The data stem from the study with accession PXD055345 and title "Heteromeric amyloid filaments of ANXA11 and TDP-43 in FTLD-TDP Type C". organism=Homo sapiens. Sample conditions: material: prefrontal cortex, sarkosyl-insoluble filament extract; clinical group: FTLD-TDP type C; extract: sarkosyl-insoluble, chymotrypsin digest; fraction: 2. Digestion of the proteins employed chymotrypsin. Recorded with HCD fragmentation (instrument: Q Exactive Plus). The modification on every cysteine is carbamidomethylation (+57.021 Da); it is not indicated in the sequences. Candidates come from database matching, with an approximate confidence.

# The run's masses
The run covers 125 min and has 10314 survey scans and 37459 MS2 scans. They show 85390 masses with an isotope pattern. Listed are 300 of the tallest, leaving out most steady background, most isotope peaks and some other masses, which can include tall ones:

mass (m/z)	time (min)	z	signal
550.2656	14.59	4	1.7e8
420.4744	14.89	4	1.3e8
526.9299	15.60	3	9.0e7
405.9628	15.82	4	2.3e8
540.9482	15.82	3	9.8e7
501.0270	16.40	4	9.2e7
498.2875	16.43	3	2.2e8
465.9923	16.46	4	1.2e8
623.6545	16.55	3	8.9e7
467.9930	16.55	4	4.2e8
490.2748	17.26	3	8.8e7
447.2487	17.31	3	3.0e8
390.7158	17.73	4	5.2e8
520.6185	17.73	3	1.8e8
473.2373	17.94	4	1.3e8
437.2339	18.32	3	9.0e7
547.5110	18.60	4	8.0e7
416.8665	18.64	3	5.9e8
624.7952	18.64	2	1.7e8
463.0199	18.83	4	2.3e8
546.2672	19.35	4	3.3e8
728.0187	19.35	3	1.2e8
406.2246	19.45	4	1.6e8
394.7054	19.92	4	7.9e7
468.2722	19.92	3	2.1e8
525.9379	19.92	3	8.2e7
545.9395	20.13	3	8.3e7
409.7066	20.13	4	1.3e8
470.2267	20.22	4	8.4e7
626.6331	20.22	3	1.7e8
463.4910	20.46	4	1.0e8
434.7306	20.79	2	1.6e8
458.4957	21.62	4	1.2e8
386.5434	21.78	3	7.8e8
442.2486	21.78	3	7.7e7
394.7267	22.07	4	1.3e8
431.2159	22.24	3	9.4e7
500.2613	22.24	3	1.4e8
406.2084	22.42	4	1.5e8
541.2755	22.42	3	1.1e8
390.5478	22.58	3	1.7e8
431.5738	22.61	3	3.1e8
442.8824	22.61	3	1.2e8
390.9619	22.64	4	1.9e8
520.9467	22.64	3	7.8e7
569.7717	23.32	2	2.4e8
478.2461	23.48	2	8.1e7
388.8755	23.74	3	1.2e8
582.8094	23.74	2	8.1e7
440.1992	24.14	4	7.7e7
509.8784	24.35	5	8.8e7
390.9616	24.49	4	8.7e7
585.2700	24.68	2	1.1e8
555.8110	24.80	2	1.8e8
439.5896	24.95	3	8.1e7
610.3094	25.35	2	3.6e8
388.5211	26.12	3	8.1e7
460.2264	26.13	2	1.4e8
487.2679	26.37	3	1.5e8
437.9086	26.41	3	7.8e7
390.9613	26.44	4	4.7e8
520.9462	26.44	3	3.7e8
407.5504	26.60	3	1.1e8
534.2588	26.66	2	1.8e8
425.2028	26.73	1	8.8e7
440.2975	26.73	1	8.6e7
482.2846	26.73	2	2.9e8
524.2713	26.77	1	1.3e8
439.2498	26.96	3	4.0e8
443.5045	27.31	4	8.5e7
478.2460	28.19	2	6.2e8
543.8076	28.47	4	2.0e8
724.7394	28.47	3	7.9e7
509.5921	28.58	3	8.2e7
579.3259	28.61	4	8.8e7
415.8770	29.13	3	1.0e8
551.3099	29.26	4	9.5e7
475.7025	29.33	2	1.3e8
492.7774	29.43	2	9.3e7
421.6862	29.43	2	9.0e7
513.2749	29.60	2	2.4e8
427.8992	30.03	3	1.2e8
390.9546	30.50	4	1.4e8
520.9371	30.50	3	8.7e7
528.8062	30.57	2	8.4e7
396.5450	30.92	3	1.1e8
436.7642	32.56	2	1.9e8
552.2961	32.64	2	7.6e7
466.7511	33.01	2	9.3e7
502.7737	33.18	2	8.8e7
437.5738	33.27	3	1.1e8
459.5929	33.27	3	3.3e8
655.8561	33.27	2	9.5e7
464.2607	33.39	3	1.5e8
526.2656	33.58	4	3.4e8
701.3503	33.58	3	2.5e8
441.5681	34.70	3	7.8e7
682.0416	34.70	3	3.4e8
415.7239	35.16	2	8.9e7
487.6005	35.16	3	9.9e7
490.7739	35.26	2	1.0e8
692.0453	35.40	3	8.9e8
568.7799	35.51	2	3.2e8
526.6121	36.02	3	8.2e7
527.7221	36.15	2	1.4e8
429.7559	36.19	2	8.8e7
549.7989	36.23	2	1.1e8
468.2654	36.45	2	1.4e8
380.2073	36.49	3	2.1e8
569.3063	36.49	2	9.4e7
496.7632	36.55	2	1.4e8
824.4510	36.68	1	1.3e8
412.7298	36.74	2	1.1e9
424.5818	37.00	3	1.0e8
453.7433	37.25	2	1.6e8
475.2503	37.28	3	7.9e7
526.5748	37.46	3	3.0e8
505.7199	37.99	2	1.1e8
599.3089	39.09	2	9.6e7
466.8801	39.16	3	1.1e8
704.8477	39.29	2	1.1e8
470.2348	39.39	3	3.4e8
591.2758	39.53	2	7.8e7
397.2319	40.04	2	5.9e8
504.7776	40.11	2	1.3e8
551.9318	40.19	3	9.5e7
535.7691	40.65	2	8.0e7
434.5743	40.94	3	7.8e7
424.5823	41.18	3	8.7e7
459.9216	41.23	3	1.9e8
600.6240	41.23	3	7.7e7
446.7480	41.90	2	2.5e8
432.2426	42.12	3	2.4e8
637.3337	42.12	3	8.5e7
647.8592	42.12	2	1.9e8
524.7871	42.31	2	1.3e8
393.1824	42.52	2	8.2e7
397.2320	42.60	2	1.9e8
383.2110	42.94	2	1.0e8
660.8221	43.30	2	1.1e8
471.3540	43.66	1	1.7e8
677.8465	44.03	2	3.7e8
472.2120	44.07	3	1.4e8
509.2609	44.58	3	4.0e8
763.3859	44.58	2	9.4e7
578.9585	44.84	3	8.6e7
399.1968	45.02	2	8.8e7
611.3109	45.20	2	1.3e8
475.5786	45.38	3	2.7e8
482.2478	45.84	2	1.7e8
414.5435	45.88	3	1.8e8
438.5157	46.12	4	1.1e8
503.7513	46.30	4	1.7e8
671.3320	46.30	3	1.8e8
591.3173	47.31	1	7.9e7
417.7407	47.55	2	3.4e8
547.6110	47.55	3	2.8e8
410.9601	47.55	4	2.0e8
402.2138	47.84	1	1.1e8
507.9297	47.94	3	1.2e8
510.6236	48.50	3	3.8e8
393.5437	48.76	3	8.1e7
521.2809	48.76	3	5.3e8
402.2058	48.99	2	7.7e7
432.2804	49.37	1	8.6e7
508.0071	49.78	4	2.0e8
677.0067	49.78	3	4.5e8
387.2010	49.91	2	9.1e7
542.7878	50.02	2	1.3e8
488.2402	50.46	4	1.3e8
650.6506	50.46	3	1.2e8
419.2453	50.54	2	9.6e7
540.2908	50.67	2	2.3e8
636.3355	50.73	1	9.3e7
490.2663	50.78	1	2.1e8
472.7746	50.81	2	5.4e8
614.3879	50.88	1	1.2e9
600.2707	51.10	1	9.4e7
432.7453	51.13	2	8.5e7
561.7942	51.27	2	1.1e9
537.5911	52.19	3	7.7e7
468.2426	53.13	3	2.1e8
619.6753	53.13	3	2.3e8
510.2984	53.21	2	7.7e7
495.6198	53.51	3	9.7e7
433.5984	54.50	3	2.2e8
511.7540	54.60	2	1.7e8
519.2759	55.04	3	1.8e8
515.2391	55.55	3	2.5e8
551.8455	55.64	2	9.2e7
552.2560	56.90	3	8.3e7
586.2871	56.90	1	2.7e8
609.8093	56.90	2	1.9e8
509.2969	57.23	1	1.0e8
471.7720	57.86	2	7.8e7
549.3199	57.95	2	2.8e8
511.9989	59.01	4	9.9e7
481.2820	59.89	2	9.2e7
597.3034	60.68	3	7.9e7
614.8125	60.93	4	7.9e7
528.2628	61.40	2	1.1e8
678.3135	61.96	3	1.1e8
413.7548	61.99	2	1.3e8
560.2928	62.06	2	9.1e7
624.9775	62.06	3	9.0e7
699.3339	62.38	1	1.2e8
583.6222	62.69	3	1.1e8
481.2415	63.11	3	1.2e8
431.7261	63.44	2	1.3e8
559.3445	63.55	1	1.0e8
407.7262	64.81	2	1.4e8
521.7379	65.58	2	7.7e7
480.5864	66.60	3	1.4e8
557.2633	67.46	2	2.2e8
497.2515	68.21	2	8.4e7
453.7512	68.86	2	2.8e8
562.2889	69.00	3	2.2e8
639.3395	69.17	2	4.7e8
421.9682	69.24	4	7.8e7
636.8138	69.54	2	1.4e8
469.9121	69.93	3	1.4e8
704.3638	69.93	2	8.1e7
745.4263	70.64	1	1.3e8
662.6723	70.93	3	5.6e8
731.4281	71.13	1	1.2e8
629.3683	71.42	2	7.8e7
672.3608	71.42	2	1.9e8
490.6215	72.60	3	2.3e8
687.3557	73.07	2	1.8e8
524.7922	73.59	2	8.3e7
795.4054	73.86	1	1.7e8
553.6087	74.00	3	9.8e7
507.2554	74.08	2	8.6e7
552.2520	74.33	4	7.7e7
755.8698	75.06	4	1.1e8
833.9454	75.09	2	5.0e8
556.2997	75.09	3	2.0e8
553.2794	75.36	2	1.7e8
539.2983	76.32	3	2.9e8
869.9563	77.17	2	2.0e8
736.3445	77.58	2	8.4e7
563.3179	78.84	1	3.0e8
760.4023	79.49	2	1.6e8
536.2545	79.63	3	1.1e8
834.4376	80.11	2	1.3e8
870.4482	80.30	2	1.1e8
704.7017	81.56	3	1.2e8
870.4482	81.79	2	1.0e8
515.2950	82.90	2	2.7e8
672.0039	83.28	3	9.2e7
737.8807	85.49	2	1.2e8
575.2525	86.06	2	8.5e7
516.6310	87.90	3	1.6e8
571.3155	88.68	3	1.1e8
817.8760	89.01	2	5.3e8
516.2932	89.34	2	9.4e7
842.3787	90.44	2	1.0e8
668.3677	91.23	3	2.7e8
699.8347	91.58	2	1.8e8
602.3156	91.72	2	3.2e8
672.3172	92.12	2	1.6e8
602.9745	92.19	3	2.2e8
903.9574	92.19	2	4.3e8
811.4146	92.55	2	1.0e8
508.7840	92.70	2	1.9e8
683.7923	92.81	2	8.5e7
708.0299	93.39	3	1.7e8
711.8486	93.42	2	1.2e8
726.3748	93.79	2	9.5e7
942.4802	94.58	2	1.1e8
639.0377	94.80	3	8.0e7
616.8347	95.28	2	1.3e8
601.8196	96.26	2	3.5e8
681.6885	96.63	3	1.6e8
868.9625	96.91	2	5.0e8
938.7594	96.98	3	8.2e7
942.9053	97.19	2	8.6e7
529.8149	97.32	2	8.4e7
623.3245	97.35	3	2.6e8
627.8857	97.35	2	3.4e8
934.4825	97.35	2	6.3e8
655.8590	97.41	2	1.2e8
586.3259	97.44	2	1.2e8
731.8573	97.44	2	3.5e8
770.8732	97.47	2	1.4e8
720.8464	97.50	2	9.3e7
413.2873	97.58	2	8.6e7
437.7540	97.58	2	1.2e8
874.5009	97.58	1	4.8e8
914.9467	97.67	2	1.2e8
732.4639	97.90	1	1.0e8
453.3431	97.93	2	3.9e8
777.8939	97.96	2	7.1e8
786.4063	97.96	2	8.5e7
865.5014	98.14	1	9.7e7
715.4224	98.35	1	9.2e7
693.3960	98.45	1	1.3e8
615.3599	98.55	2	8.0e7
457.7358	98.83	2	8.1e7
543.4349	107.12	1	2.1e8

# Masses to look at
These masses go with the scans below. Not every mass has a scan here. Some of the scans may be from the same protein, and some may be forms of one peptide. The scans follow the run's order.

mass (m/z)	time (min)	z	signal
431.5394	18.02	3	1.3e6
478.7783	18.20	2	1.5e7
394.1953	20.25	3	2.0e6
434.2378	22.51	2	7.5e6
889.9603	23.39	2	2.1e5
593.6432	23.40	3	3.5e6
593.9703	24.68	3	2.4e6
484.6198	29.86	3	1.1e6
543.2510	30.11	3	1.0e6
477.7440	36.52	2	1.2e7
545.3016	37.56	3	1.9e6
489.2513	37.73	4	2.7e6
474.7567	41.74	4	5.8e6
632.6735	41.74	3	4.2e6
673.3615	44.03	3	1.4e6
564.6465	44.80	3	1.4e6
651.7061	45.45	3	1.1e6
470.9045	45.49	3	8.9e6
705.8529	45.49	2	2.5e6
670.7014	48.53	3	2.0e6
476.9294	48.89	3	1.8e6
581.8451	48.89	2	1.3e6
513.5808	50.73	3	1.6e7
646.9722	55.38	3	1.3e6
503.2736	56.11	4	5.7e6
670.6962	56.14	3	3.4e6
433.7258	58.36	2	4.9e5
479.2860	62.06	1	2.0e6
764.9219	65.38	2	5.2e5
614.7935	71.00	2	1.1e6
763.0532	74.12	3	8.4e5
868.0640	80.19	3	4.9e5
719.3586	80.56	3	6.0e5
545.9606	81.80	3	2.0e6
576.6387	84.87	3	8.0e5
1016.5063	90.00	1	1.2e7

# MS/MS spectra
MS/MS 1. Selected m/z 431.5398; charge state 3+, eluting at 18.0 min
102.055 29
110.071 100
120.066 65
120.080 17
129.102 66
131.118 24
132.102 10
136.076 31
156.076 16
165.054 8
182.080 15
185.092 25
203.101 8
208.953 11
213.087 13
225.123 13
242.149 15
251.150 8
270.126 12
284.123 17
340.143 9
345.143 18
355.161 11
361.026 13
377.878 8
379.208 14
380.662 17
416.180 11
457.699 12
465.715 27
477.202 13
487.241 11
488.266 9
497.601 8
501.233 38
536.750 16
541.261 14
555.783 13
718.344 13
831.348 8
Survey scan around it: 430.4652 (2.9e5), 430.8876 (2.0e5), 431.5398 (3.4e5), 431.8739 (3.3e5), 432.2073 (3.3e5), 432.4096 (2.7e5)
Ions assigned: 120.066 is y1 +T; 242.149 is b2 +LQ; 379.208 is b3 +H; 718.344 is b6 +MAH; 465.715 is b8^2 +PD; 501.233 is b9^2 +A; 536.750 is b10^2 +A; 102.055 is y1-H2O; 203.101 is y2-H2O; 225.123 is b2-NH3; 185.092 is int PD-CO; 213.087 is int PD; 284.123 is int PDA; 340.143 is int HMA; 355.161 is int PDAA; 477.202 is int HMAH; 110.071 is immonium H
Potential peptides:
1. LQHMAHPDAATT (prob. 99%)

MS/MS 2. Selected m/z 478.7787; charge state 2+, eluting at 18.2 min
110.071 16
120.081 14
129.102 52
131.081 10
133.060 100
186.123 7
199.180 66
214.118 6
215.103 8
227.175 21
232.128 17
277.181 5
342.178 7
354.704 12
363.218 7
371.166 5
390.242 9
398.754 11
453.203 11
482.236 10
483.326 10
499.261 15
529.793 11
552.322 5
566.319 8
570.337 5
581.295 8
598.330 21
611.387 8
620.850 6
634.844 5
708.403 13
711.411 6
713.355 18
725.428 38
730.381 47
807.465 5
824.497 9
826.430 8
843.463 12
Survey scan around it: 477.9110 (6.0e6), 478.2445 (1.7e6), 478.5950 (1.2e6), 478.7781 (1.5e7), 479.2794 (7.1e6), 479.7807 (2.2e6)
Ions assigned: 133.060 is y1 +N; 232.128 is y2 +V; 730.381 is y7; 843.463 is y8 +L; 227.175 is b2 +LL; 483.326 is b4 +KQ; 611.387 is b6 +GA; 725.428 is b7 +N; 363.218 is b7^2; 824.497 is b8 +V; 214.118 is y2-H2O; 215.103 is y2-NH3; 713.355 is y7-NH3; 708.403 is b7-NH3; 354.704 is b7-NH3^2; 807.465 is b8-NH3; 199.180 is a2; 342.178 is int GANV; 371.166 is int QGAN
Potential peptides:
1. LLKQGANVN (prob. 99%)

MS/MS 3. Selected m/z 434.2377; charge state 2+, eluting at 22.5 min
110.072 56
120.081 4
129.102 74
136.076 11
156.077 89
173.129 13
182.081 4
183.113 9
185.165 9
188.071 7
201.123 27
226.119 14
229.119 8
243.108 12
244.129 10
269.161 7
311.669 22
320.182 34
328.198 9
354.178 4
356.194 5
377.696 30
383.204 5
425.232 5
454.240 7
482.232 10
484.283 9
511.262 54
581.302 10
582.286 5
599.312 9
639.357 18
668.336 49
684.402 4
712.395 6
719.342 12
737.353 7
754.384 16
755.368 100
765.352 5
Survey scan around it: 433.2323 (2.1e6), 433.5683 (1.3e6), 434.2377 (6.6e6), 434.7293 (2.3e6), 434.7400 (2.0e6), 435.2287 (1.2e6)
Ions assigned: 156.077 is y1 +H; 269.161 is y2 +I; 383.204 is y3 +N; 454.240 is y4 +A; 511.262 is y5 +G; 639.357 is y6 +K; 320.182 is y6^2; 754.384 is y7 +D; 377.696 is y7^2; 229.119 is b2 +LD; 599.312 is b6; 712.395 is b7 +I; 311.669 is y6-NH3^2; 737.353 is y7-NH3; 581.302 is b6-H2O; 582.286 is b6-NH3; 201.123 is a2; 684.402 is a7; 425.232 is precursor-H2O^2; 243.108 is int GAN; 244.129 is int DK; 356.194 is int GANI; 110.072 is immonium H
Potential peptides:
1. LDKGANIH (prob. 99%)

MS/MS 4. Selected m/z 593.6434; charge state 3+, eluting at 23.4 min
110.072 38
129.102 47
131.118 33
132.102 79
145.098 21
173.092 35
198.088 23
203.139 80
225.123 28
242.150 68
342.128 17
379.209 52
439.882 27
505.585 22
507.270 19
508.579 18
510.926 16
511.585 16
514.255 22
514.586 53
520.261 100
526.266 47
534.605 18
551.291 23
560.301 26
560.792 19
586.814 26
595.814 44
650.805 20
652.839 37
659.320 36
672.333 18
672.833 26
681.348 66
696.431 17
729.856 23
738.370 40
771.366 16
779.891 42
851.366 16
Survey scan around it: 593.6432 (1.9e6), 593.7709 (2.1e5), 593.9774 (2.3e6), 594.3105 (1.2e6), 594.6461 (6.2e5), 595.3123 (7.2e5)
Ions assigned: 132.102 is y1 +L; 203.139 is y2 +A; 242.150 is b2 +LQ; 379.209 is b3 +H; 507.270 is b5 +GA; 560.301 is b11^2; 595.814 is b12^2 +A; 652.839 is b13^2 +N; 681.348 is b14^2 +G; 738.370 is b15^2 +N; 225.123 is b2-NH3; 551.291 is b11-H2O^2; 586.814 is b12-H2O^2; 672.833 is b14-NH3^2; 729.856 is b15-NH3^2; 779.891 is b16-H2O^2; 145.098 is int AT-CO; 173.092 is int AT; 110.072 is immonium H
Potential peptides:
1. LQHGAKPNATTANGNTAL (prob. 99%)

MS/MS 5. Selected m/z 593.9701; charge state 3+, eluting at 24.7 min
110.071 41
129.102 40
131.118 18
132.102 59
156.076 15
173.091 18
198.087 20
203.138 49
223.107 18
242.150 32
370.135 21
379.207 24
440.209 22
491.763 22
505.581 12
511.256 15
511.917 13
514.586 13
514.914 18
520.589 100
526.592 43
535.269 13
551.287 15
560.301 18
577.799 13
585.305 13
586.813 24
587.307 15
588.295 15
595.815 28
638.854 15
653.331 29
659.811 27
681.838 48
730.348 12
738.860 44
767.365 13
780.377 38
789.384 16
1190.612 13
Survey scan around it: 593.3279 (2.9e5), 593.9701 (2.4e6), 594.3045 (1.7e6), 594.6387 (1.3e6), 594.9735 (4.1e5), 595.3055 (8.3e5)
Against scan 4, this peptide measures about 0.98 Da heavier. The peaks in common include that scan's b2, b3, b11^2, b12^2, y1 and y2. Moved by the same mass, divided by the ion's charge: scan 4's b13^2 to 653.331, b14^2 to 681.838, b15^2 to 738.860.
Ions assigned: 132.102 is y1 +L; 203.138 is y2 +A; 242.150 is b2 +LQ; 379.207 is b3 +H; 560.301 is b11^2; 1190.612 is b12 +A; 595.815 is b12^2; 653.331 is b13^2 +N[+0.9840]; 681.838 is b14^2 +G; 738.860 is b15^2 +N; 789.384 is b16^2 +T; 551.287 is b11-H2O^2; 586.813 is b12-H2O^2; 587.307 is b12-NH3^2; 730.348 is b15-NH3^2; 780.377 is b16-H2O^2; 588.295 is precursor-NH3^3; 173.091 is int AT; 110.071 is immonium H
Potential peptides:
1. LQHGAKPNATTAN[+0.9840]GNTAL (prob. 95%)

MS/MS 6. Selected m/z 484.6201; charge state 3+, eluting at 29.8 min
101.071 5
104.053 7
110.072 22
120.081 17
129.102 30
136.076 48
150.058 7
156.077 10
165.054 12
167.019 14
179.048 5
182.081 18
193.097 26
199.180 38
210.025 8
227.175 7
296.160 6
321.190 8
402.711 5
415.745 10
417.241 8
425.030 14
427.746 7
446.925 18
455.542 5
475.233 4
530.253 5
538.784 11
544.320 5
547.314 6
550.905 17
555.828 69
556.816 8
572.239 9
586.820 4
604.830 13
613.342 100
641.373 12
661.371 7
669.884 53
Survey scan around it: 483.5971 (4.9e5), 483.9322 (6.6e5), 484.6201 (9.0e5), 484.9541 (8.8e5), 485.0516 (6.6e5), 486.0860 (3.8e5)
Ions assigned: 544.320 is y5; 641.373 is y6 +P; 321.190 is y6^2; 555.828 is y10^2; 613.342 is y11^2 +D; 669.884 is y12^2 +L; 446.925 is y12^3; 227.175 is b2 +LL; 547.314 is b10^2; 604.830 is y11-NH3^2; 661.371 is y12-NH3^2; 199.180 is a2
Potential peptides:
1. LLDKRANPNARAL (prob. 99%)

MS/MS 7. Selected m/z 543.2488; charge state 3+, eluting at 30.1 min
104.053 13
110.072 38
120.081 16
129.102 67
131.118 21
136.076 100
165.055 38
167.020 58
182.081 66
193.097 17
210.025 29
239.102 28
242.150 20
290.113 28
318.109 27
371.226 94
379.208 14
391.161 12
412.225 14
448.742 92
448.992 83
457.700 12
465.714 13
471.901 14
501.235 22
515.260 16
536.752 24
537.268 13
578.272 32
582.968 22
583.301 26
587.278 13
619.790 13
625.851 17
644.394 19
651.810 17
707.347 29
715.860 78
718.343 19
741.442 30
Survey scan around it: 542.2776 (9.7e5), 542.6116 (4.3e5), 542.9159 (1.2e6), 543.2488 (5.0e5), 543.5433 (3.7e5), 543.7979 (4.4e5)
Ions assigned: 182.081 is y1 +Y; 239.102 is y2 +G; 242.150 is b2 +LQ; 379.208 is b3 +H; 718.343 is b6 +MAH; 465.714 is b8^2 +PD; 501.235 is b9^2 +A; 536.752 is b10^2 +A; 587.278 is b11^2 +T; 578.272 is b11-H2O^2; 104.053 is immonium M; 110.072 is immonium H; 136.076 is immonium Y
Potential peptides:
1. LQHMAHPDAATTNGY isolated at M+1 (prob. 95%)

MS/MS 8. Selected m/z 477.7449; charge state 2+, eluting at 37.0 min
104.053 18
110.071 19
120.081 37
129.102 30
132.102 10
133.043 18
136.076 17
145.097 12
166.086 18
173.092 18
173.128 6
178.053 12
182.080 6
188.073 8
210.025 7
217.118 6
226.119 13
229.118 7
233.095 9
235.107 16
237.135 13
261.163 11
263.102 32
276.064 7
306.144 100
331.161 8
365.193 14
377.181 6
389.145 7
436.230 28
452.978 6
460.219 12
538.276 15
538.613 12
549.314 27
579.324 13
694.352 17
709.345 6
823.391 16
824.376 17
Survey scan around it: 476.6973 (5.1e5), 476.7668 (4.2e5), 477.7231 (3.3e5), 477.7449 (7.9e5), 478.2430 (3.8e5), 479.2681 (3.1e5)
Ions assigned: 132.102 is y1 +L; 237.135 is b2 +VH; 365.193 is b3 +Q; 436.230 is b4 +A; 549.314 is b5 +I; 709.345 is b6 +C; 823.391 is b7 +N; 229.118 is y2-NH3; 389.145 is y3-NH3; 110.071 is immonium H; 133.043 is immonium C(cam)
Potential peptides:
1. VHQAICNL (prob. 99%)

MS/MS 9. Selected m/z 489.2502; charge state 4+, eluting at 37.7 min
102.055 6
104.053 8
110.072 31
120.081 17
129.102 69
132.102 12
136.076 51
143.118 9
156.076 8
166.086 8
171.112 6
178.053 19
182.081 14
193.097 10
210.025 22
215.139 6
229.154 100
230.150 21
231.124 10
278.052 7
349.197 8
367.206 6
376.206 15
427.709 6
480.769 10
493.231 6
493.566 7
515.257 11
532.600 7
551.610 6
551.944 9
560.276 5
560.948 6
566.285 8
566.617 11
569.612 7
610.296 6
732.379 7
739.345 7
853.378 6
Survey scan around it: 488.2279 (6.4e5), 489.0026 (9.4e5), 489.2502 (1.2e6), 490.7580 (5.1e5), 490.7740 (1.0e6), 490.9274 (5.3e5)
Ions assigned: 132.102 is y1 +L; 229.154 is y2 +P; 230.150 is b2 +TK; 367.206 is b3 +H; 610.296 is b6 +GAD; 853.378 is b8 +QD; 349.197 is b3-H2O; 143.118 is int LG-CO; 171.112 is int LG; 110.072 is immonium H; 136.076 is immonium Y
Potential peptides:
1. TKHGADQDAHTKLGYTPL isolated at M+1 (prob. 90%)

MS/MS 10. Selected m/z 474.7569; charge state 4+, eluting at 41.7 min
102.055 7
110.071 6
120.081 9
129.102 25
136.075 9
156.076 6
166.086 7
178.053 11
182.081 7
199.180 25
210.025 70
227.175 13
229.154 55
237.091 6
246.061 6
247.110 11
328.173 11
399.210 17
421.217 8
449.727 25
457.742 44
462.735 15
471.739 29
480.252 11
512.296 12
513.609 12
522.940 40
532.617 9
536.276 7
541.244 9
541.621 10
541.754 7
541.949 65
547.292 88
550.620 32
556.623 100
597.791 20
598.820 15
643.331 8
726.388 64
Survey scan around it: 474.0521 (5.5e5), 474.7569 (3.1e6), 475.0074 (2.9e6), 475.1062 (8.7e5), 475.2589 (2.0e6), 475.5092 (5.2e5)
Ions assigned: 229.154 is y2 +PL; 643.331 is y11^2; 328.173 is b3 +RNG; 399.210 is b4 +A; 512.296 is b5 +L; 726.388 is b7 +VD; 480.252 is b13^3; 522.940 is b14^3 +Q; 556.623 is b15^3 +T; 156.076 is b3-NH3^2; 102.055 is immonium E
Potential peptides:
1. RNGALVDARAREEQTPL (prob. 99%)

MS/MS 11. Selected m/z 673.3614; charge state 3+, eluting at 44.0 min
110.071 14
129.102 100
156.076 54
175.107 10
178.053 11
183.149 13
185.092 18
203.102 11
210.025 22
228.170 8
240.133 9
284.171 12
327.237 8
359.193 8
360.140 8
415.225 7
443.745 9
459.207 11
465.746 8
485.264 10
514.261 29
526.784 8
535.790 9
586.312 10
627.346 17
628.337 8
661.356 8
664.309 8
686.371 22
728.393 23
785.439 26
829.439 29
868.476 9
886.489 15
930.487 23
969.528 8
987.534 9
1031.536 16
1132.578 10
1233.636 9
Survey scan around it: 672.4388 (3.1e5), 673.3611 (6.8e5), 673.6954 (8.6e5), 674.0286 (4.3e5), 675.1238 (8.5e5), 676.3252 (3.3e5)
Ions assigned: 156.076 is y1 +H; 284.171 is y2 +K; 514.261 is y4 +TE; 627.346 is y5 +I; 728.393 is y6 +T; 829.439 is y7 +T; 415.225 is y7^2; 930.487 is y8 +T; 465.746 is y8^2; 1031.536 is y9 +T; 1132.578 is y10 +T; 1233.636 is y11 +T; 228.170 is b2 +KV; 327.237 is b3 +V; 686.371 is b6 +TEE; 785.439 is b7 +V; 886.489 is b8 +T; 443.745 is b8^2; 987.534 is b9 +T; 868.476 is b8-H2O; 969.528 is b9-H2O; 485.264 is b9-H2O^2; 535.790 is b10-H2O^2; 586.312 is b11-H2O^2; 175.107 is int TT-CO; 185.092 is int TT-H2O; 203.102 is int TT; 359.193 is int TEK; 360.140 is int TEE; 459.207 is int VTEE; 110.071 is immonium H
Potential peptides:
1. KVVTEEVTTTTTTITEKH (prob. 99%)

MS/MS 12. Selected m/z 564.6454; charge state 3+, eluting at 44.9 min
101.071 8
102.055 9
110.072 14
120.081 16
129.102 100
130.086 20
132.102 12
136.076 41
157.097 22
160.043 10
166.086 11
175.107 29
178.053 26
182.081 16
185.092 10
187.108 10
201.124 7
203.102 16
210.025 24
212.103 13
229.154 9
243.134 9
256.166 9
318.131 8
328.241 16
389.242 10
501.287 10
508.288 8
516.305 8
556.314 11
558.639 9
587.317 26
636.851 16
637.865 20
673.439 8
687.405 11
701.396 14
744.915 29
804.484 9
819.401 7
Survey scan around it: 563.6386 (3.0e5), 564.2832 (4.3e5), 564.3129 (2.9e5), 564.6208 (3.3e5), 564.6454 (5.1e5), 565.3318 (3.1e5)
Ions assigned: 132.102 is y1 +L; 389.242 is y3 +KE; 637.865 is y12^2; 687.405 is y13^2 +V; 744.915 is y14^2 +D; 203.102 is b2 +TT; 318.131 is b3 +D; 243.134 is y2-H2O; 185.092 is b2-H2O; 175.107 is a2; 558.639 is precursor-NH3^3; 102.055 is immonium E
Potential peptides:
1. TTDVSDKAGSIKVKEL isolated at M+1 (prob. 90%)

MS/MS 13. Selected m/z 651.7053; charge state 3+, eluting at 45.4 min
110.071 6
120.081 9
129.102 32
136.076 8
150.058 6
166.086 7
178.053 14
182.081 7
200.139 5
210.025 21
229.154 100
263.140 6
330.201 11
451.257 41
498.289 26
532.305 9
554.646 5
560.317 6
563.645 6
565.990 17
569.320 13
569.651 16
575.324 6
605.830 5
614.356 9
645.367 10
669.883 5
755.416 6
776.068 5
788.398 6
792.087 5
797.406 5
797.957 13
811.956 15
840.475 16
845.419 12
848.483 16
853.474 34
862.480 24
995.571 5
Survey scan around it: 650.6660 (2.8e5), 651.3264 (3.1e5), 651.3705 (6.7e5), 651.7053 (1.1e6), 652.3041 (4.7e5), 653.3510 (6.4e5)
Ions assigned: 229.154 is y2 +PL; 330.201 is y3 +T; 995.571 is b9; 498.289 is b9^2; 605.830 is b12^2 +SAG; 669.883 is b13^2 +K; 755.416 is b15^2 +NG; 811.956 is b16^2 +L; 862.480 is b17^2 +T; 853.474 is y9-NH3; 645.367 is precursor-H2O^3
Potential peptides:
1. LLQRRAAADSAGKNGLTPL isolated at M+1 (prob. 90%)

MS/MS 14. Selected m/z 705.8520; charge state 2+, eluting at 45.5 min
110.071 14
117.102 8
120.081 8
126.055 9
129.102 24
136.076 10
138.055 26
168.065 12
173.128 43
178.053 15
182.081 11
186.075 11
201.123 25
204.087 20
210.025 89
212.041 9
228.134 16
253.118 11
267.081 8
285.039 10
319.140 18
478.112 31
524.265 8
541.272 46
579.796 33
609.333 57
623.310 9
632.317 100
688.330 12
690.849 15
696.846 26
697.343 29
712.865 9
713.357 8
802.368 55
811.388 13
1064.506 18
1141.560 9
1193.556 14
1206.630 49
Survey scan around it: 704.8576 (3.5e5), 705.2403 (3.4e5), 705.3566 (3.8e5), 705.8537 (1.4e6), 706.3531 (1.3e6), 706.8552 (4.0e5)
Ions assigned: 253.118 is y2 +SF; 609.333 is y5 +SLR; 811.388 is y7 +SD; 541.272 is y10^2 +GGR; 201.123 is b2 +SL; 802.368 is b8; 579.796 is b11^2 +SLR; 623.310 is b12^2 +S; 1064.506 is y10-NH3; 1193.556 is y11-NH3; 1141.560 is b11-NH3; 173.128 is a2; 696.846 is precursor-H2O^2; 697.343 is precursor-NH3^2; 120.081 is immonium F
Potential peptides:
1. SLEGGRSDSLRSF (prob. 99%)

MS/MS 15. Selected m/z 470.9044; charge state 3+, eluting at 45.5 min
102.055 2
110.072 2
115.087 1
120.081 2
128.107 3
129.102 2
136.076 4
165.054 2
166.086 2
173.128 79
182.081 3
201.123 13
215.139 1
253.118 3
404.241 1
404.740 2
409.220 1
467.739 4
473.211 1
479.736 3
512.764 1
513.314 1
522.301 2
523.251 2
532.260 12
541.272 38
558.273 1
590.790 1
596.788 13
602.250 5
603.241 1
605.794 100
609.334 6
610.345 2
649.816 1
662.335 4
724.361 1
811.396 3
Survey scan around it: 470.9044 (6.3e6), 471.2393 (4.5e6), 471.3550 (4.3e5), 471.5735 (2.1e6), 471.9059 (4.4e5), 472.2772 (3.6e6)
Same neutral mass as scan 14, at another charge and at about the same time. The peaks in common include that scan's b2, y2, y5, y7 and y10^2.
Ions assigned: 166.086 is y1 +F; 253.118 is y2 +S; 409.220 is y3 +R; 522.301 is y4 +L; 609.334 is y5 +S; 724.361 is y6 +D; 811.396 is y7 +S; 512.764 is y9^2 +GR; 541.272 is y10^2 +G; 605.794 is y11^2 +E; 662.335 is y12^2 +L; 201.123 is b2 +SL; 596.788 is y11-H2O^2; 173.128 is a2; 102.055 is immonium E; 120.081 is immonium F
Potential peptides:
1. SLEGGRSDSLRSF (prob. 99%)

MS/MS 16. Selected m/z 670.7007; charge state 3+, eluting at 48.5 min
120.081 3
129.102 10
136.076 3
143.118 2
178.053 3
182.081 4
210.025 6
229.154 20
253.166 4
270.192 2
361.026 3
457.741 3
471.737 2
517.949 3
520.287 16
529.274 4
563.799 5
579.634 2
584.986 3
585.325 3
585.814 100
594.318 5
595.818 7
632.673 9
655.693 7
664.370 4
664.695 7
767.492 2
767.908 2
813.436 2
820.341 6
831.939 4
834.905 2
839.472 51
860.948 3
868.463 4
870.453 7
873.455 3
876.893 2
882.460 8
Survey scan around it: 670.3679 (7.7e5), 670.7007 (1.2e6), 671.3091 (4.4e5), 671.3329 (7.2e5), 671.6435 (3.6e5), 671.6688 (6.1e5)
Ions assigned: 229.154 is y2 +PL; 585.814 is y10^2; 813.436 is y15^2; 870.453 is y16^2 +N; 632.673 is y17^3 +R; 270.192 is b2 +LR; 839.472 is b8; 253.166 is b2-NH3; 767.908 is b14-NH3^2; 831.939 is b15-NH3^2; 882.460 is b16-NH3^2; 664.370 is precursor-H2O^3; 664.695 is precursor-NH3^3
Potential peptides:
1. LRNGALVDARAREEQTPL isolated at M+1 (prob. 60%)

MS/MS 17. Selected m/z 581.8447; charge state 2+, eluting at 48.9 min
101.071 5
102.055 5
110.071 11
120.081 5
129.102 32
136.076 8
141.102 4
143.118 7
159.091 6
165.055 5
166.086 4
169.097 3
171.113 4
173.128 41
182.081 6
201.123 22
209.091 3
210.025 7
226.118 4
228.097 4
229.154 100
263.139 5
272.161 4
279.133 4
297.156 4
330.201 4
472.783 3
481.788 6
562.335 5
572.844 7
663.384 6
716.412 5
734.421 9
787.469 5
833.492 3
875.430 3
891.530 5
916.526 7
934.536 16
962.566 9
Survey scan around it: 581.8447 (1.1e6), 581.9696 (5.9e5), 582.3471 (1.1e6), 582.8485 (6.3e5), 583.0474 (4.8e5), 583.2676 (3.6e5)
Ions assigned: 229.154 is y2 +PL; 330.201 is y3 +T; 891.530 is y8; 962.566 is y9 +A; 481.788 is y9^2; 201.123 is b2 +SL; 272.161 is b3 +A; 833.492 is b8; 934.536 is b9 +T; 472.783 is y9-H2O^2; 916.526 is b9-H2O; 173.128 is a2; 572.844 is precursor-H2O^2; 120.081 is immonium F
Potential peptides:
1. SLATKKGFTPL (prob. 80%)

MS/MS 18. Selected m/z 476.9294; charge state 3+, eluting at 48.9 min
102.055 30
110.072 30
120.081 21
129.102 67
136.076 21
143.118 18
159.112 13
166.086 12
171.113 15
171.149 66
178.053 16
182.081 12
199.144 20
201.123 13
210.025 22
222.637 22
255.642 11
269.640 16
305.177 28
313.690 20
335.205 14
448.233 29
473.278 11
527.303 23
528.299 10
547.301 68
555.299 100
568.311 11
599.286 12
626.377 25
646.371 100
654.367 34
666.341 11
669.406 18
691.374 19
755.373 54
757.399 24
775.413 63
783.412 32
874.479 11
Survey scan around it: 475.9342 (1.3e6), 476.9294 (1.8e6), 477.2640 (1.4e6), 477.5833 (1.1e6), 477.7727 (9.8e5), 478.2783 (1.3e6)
Ions assigned: 448.233 is y3 +RCL; 547.301 is y4 +V; 646.371 is y5 +V; 775.413 is y6 +E; 874.479 is y7 +V; 555.299 is b6; 654.367 is b7 +V; 783.412 is b8 +E; 757.399 is y6-H2O; 269.640 is b6-NH3^2; 527.303 is a6; 626.377 is a7; 171.149 is int VV-CO; 199.144 is int VV; 102.055 is immonium E
Potential peptides:
1. AARAGQVEVVRCL (prob. 90%)

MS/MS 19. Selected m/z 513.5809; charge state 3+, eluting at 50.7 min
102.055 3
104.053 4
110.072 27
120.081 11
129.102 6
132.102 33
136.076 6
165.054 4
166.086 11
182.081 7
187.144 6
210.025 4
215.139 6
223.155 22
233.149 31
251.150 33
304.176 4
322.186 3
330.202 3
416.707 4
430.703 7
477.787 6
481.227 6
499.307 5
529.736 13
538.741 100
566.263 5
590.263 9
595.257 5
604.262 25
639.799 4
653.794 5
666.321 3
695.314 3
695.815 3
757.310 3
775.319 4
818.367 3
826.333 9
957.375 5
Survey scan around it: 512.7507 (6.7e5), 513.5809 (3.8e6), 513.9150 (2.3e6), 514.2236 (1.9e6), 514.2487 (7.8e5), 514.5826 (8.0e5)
Ions assigned: 132.102 is y1 +L; 233.149 is y2 +T; 251.150 is b2 +HL; 322.186 is b3 +A; 666.321 is b6 +SQE; 430.703 is b8^2 +GH; 481.227 is b9^2 +T; 538.741 is b10^2 +D; 604.262 is b11^2 +M; 653.794 is b12^2 +V; 215.139 is y2-H2O; 304.176 is b3-H2O; 529.736 is b10-H2O^2; 595.257 is b11-H2O^2; 695.314 is b13-H2O^2; 223.155 is a2; 102.055 is immonium E; 104.053 is immonium M; 110.072 is immonium H; 695.815 is b13-H2O^2 iso1
Potential peptides:
1. HLASQEGHTDMVTL (prob. 99%)

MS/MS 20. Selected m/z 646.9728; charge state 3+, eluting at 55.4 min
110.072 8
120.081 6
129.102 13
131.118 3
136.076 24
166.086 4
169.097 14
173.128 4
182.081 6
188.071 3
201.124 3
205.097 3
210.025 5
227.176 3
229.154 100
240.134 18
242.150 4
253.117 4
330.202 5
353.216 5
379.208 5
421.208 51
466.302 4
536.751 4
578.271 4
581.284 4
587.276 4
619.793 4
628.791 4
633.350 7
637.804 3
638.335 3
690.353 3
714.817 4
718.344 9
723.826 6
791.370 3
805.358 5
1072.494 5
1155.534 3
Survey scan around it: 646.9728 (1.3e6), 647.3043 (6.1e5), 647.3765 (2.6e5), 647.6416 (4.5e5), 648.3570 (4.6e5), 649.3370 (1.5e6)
Against scan 1, the neutral mass is about 646.30 Da heavier. The peaks in common include that scan's b2, b3, b6 and b10^2.
Ions assigned: 229.154 is y2 +PL; 330.202 is y3 +T; 242.150 is b2 +LQ; 379.208 is b3 +H; 581.284 is b5 +MA; 718.344 is b6 +H; 1072.494 is b10; 536.751 is b10^2; 587.276 is b11^2 +T; 637.804 is b12^2 +T; 723.826 is b14^2 +N[+0.9840]G; 805.358 is b15^2 +Y; 1155.534 is b11-H2O; 578.271 is b11-H2O^2; 628.791 is b12-H2O^2; 714.817 is b14-H2O^2; 690.353 is a6; 110.072 is immonium H; 136.076 is immonium Y
Potential peptides:
1. LQHMAHPDAATTN[+0.9840]GYTPL (prob. 95%)

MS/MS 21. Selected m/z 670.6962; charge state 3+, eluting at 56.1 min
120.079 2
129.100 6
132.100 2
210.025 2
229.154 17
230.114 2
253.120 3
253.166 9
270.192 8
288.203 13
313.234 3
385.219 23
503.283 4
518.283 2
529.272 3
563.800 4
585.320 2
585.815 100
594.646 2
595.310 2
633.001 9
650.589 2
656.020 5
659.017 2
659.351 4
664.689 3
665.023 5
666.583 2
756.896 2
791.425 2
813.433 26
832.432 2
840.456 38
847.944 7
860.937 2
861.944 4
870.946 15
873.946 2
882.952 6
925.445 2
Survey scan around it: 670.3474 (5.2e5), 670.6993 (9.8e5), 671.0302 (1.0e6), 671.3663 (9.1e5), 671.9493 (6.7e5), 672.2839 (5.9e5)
Ions assigned: 132.100 is y1 +L; 229.154 is y2 +P; 585.815 is y10^2; 813.433 is y15^2; 870.946 is y16^2 +N[+0.9840]; 633.001 is y17^3 +R; 270.192 is b2 +LR; 385.219 is b3 +N[+0.9840]; 840.456 is b8; 861.944 is y16-H2O^2; 253.166 is b2-NH3; 832.432 is b15-NH3^2; 882.952 is b16-NH3^2; 664.689 is precursor-H2O^3; 665.023 is precursor-NH3^3; 230.114 is int QT
Potential peptides:
1. LRN[+0.9840]GALVDARAREEQTPL (prob. 90%)

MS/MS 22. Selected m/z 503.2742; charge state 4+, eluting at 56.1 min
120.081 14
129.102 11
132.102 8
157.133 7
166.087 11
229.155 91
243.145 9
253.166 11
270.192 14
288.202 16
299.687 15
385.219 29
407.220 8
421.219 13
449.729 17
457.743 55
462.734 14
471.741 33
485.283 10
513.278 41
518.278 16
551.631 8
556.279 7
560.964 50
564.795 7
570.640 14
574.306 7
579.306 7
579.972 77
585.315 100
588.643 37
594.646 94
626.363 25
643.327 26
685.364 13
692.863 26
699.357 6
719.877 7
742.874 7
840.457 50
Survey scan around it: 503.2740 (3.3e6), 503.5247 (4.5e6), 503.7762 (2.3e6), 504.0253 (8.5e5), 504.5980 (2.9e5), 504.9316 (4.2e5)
The same neutral mass as scan 21, at another charge and at about the same time. Shared peaks include scan 21's b2, b3, b8, y1 and y2.
Ions assigned: 132.102 is y1 +L; 229.155 is y2 +P; 643.327 is y11^2; 692.863 is y12^2 +V; 407.220 is y15^4 +GAL; 270.192 is b2 +LR; 385.219 is b3 +N[+0.9840]; 513.278 is b5 +GA; 626.363 is b6 +L; 840.457 is b8 +VD; 518.278 is b14^3; 560.964 is b15^3 +Q; 594.646 is b16^3 +T; 253.166 is b2-NH3; 485.283 is a5
Potential peptides:
1. LRN[+0.9840]GALVDARAREEQTPL (prob. 98%)

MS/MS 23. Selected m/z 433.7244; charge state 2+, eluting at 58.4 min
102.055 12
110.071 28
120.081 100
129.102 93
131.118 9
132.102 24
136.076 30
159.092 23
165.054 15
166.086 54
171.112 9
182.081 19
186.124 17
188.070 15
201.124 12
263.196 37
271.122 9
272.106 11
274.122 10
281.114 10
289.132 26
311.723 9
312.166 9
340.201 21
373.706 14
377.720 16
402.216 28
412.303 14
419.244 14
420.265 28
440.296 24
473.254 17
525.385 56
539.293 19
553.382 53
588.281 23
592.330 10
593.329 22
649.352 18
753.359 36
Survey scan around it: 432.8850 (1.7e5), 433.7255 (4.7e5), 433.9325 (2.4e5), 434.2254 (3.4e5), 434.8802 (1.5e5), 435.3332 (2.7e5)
Ions assigned: 166.086 is y1 +F; 281.114 is y2 +D; 593.329 is y5 +KIA; 753.359 is y6 +C; 274.122 is b2 +IC; 402.216 is b3 +K; 473.254 is int CKIA; 120.081 is immonium F
Potential peptides:
1. ICKIADF (prob. 98%)

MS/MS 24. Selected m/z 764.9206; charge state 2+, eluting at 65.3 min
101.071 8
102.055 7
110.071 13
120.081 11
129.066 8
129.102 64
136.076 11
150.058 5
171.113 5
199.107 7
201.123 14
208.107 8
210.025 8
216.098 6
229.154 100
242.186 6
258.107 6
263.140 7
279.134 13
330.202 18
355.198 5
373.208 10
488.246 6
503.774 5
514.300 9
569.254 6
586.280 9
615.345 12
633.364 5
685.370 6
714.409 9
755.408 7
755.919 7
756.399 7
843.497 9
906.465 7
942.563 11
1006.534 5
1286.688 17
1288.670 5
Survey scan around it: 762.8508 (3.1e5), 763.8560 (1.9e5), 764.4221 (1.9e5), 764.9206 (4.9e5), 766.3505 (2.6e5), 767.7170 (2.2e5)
Ions assigned: 229.154 is y2 +PL; 330.202 is y3 +T; 843.497 is y8; 942.563 is y9 +V; 129.066 is b2 +GA; 258.107 is b3 +E; 586.280 is b6 +TNI; 569.254 is b6-NH3; 101.071 is a2; 755.408 is precursor-H2O^2; 755.919 is precursor-NH3^2; 355.198 is int GVTP; 102.055 is immonium E
Potential peptides:
1. GAETNIVTKQGVTPL isolated at M+1 (prob. 90%)

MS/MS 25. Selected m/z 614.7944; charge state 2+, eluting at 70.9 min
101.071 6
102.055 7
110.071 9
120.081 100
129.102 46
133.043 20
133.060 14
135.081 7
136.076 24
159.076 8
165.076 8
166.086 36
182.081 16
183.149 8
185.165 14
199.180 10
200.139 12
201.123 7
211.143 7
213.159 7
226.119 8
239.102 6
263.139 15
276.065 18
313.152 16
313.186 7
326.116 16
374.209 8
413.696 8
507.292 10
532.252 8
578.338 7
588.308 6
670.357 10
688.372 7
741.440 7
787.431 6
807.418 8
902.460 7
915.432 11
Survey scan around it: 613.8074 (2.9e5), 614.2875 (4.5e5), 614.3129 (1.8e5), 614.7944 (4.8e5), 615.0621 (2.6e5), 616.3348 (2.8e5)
Ions assigned: 166.086 is y1 +F; 326.116 is y2 +C; 688.372 is b6; 787.431 is b7 +V; 902.460 is b8 +D; 507.292 is b5-H2O; 670.357 is b6-H2O; 102.055 is a1; 159.076 is a2; 183.149 is int PI-CO; 211.143 is int PI; 263.139 is int YV; 276.065 is int DC; 374.209 is int PIY; 120.081 is immonium F; 133.043 is immonium C(cam); 136.076 is immonium Y
Potential peptides:
1. EGKPIYVDCF isolated at M+1 (prob. 80%)

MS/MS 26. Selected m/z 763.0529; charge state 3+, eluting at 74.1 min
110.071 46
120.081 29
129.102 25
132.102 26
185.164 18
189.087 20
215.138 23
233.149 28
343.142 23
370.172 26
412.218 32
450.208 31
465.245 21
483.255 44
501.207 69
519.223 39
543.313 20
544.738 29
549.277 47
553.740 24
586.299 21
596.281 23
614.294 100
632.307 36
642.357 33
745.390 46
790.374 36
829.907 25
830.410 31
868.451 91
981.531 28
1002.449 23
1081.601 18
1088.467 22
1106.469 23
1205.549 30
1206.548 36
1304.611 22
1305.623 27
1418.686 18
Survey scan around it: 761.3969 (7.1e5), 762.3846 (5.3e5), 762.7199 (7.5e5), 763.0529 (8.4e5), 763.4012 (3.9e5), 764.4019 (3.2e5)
Ions assigned: 132.102 is y1 +L; 233.149 is y2 +T; 868.451 is y8; 981.531 is y9 +I; 642.357 is b6; 1106.469 is b10; 553.740 is b10^2; 1205.549 is b11 +V; 1304.611 is b12 +V; 215.138 is y2-H2O; 1088.467 is b10-H2O; 544.738 is b10-H2O^2; 450.208 is int PSHQ; 549.277 is int PSHQV; 110.071 is immonium H; 1206.548 is b11 iso1; 1305.623 is b12 iso1
Potential peptides:
1. LRDSAVM[+15.9949]DDSVVIPSHQVSTL isolated at M+2 (prob. 90%)

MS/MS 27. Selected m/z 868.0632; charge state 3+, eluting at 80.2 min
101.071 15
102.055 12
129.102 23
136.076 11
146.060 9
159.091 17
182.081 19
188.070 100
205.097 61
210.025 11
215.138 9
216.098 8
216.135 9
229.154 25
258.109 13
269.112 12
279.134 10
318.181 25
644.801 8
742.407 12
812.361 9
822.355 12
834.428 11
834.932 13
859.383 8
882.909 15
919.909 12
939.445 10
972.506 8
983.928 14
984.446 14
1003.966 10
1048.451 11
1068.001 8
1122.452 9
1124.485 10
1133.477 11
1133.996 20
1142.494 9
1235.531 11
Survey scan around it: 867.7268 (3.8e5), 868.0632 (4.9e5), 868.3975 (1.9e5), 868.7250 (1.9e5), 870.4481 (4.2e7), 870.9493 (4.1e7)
Ions assigned: 205.097 is y1 +W; 318.181 is y2 +L; 216.135 is b2 +SK; 822.355 is b7; 1122.452 is b10 +GQD; 1235.531 is b11 +I; 812.361 is b14^2 +KME; 919.909 is b16^2 +SQ; 983.928 is b17^2 +Q; 1048.451 is b18^2 +E; 1142.494 is b20^2 +ST; 1133.477 is b20-H2O^2; 1133.996 is b20-NH3^2; 101.071 is immonium Q; 102.055 is immonium E; 159.091 is immonium W
Potential peptides:
1. SKESNFEGQDIKMESQQESTLW isolated at M+1 (prob. 90%)

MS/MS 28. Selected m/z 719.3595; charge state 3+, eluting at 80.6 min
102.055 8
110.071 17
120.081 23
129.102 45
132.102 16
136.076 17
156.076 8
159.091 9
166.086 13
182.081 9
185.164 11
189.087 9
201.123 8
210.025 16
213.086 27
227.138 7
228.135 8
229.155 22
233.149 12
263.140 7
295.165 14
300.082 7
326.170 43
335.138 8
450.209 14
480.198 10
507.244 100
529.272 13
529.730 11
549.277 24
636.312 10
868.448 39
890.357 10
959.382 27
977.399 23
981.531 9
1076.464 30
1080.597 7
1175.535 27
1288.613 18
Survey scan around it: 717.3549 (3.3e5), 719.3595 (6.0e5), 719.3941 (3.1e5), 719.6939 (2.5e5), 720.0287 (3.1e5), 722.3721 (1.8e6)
Ions assigned: 132.102 is y1 +L; 233.149 is y2 +T; 868.448 is y8; 981.531 is y9 +I; 1080.597 is y10 +V; 529.272 is b5; 890.357 is b8 +MDD; 977.399 is b9 +S; 1076.464 is b10 +V; 1175.535 is b11 +V; 1288.613 is b12 +I; 959.382 is b9-H2O; 480.198 is b9-H2O^2; 529.730 is b10-H2O^2; 450.209 is int PSHQ; 549.277 is int PSHQV; 636.312 is int PSHQVS; 110.071 is immonium H
Potential peptides:
1. RDSAVMDDSVVIPSHQVSTL (prob. 90%)

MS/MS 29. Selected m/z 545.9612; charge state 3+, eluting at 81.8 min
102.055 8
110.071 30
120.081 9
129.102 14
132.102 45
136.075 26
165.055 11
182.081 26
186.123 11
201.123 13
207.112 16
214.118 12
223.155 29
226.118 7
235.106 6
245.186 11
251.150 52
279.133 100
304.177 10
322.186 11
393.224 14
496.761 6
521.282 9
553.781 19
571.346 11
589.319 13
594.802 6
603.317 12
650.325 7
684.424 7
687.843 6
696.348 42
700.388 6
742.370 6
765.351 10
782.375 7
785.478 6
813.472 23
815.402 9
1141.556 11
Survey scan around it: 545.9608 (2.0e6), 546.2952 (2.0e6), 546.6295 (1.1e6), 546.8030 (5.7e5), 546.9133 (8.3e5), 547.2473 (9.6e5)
Ions assigned: 132.102 is y1 +L; 245.186 is y2 +I; 251.150 is b2 +HL; 322.186 is b3 +A; 393.224 is b4 +A; 521.282 is b5 +Q; 650.325 is b6 +E; 765.351 is b7 +D; 496.761 is b9^2 +KV; 553.781 is b10^2 +N; 603.317 is b11^2 +V; 696.348 is b13^2 +AD; 304.177 is b3-H2O; 594.802 is b11-NH3^2; 223.155 is a2; 186.123 is int VN-CO; 214.118 is int VN; 102.055 is immonium E; 110.071 is immonium H
Potential peptides:
1. HLAAQEDKVNVADIL (prob. 99%)

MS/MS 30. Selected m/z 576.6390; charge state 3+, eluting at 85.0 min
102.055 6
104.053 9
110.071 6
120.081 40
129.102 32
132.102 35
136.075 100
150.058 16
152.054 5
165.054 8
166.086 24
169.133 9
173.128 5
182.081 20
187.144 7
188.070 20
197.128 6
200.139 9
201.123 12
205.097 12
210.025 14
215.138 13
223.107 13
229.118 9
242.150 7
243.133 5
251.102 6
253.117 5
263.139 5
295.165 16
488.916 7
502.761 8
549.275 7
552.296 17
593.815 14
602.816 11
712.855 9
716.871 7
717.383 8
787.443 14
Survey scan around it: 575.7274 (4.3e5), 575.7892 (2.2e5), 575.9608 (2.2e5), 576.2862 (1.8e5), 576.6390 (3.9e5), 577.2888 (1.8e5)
Ions assigned: 132.102 is y1 +L; 295.165 is y2 +Y; 242.150 is b2 +LQ; 502.761 is b9^2; 552.296 is b10^2 +V; 602.816 is b11^2 +T; 716.871 is b13^2 +LD; 593.815 is b11-H2O^2; 110.071 is immonium H; 136.075 is immonium Y
Potential peptides:
1. LQHKAPVDDVTLDYL isolated at M+1 (prob. 90%)

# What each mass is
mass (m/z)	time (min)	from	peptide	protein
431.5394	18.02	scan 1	LQHMAHPDAATT	ANK2
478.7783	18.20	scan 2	LLKQGANVN	ANK2
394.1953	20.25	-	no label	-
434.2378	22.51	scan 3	LDKGANIH	ANK2
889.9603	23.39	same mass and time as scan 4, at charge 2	LQHGAKPNATTANGNTAL	ANK2
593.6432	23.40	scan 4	LQHGAKPNATTANGNTAL	ANK2
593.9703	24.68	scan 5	LQHGAKPNATTAN[+0.9840]GNTAL	ANK2
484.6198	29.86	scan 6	LLDKRANPNARAL	ANK2
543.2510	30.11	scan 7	LQHMAHPDAATTNGY isolated at M+1	ANK2
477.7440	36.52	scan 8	VHQAICNL	ANK2
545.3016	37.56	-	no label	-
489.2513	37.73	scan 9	TKHGADQDAHTKLGYTPL isolated at M+1	ANK2
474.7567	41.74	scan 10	RNGALVDARAREEQTPL	ANK2
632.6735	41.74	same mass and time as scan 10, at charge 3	RNGALVDARAREEQTPL	ANK2
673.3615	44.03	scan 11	KVVTEEVTTTTTTITEKH	ANK2
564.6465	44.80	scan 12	TTDVSDKAGSIKVKEL isolated at M+1	ANK2
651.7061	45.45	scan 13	LLQRRAAADSAGKNGLTPL isolated at M+1	ANK2
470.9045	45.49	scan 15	SLEGGRSDSLRSF	ANK2
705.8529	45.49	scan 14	SLEGGRSDSLRSF	ANK2
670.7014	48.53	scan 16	LRNGALVDARAREEQTPL isolated at M+1 (uncertain)	ANK2, if the peptide is right
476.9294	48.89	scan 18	AARAGQVEVVRCL	ANK2
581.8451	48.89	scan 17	SLATKKGFTPL (uncertain)	ANK2, if the peptide is right
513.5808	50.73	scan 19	HLASQEGHTDMVTL	ANK2
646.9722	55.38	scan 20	LQHMAHPDAATTN[+0.9840]GYTPL	ANK2
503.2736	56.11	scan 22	LRN[+0.9840]GALVDARAREEQTPL	ANK2
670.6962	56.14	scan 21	LRN[+0.9840]GALVDARAREEQTPL	ANK2
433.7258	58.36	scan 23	ICKIADF	FYN
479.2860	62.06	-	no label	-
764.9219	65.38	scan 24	GAETNIVTKQGVTPL isolated at M+1	ANK2
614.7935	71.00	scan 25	EGKPIYVDCF isolated at M+1 (uncertain)	ANK2, if the peptide is right
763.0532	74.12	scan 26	LRDSAVM[+15.9949]DDSVVIPSHQVSTL isolated at M+2	ANK2
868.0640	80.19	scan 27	SKESNFEGQDIKMESQQESTLW isolated at M+1	ANK2
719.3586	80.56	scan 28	RDSAVMDDSVVIPSHQVSTL	ANK2
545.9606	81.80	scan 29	HLAAQEDKVNVADIL	ANK2
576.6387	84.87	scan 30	LQHKAPVDDVTLDYL isolated at M+1	ANK2
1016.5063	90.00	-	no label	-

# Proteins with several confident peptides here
- Scans 1, 2, 3, 4, 5, 6, 7, 8, 9, 10, 11, 12, 13, 14, 15, 18, 19, 20, 21, 22, 24, 26, 27, 28, 29 and 30: 23 peptides of Ankyrin-2 (ANK2, Q01484). These scans cover residues 352-366, 384-396, 471-501, 517-534, 582-600, 652-680, 682-689, 700-732, 747-755, 781-798, 814-831, 890-902, 916-936, 1441-1448, 1522-1537 and 2983-3004 of its 3957 residues. Scans 16, 17 and 25 may belong here too.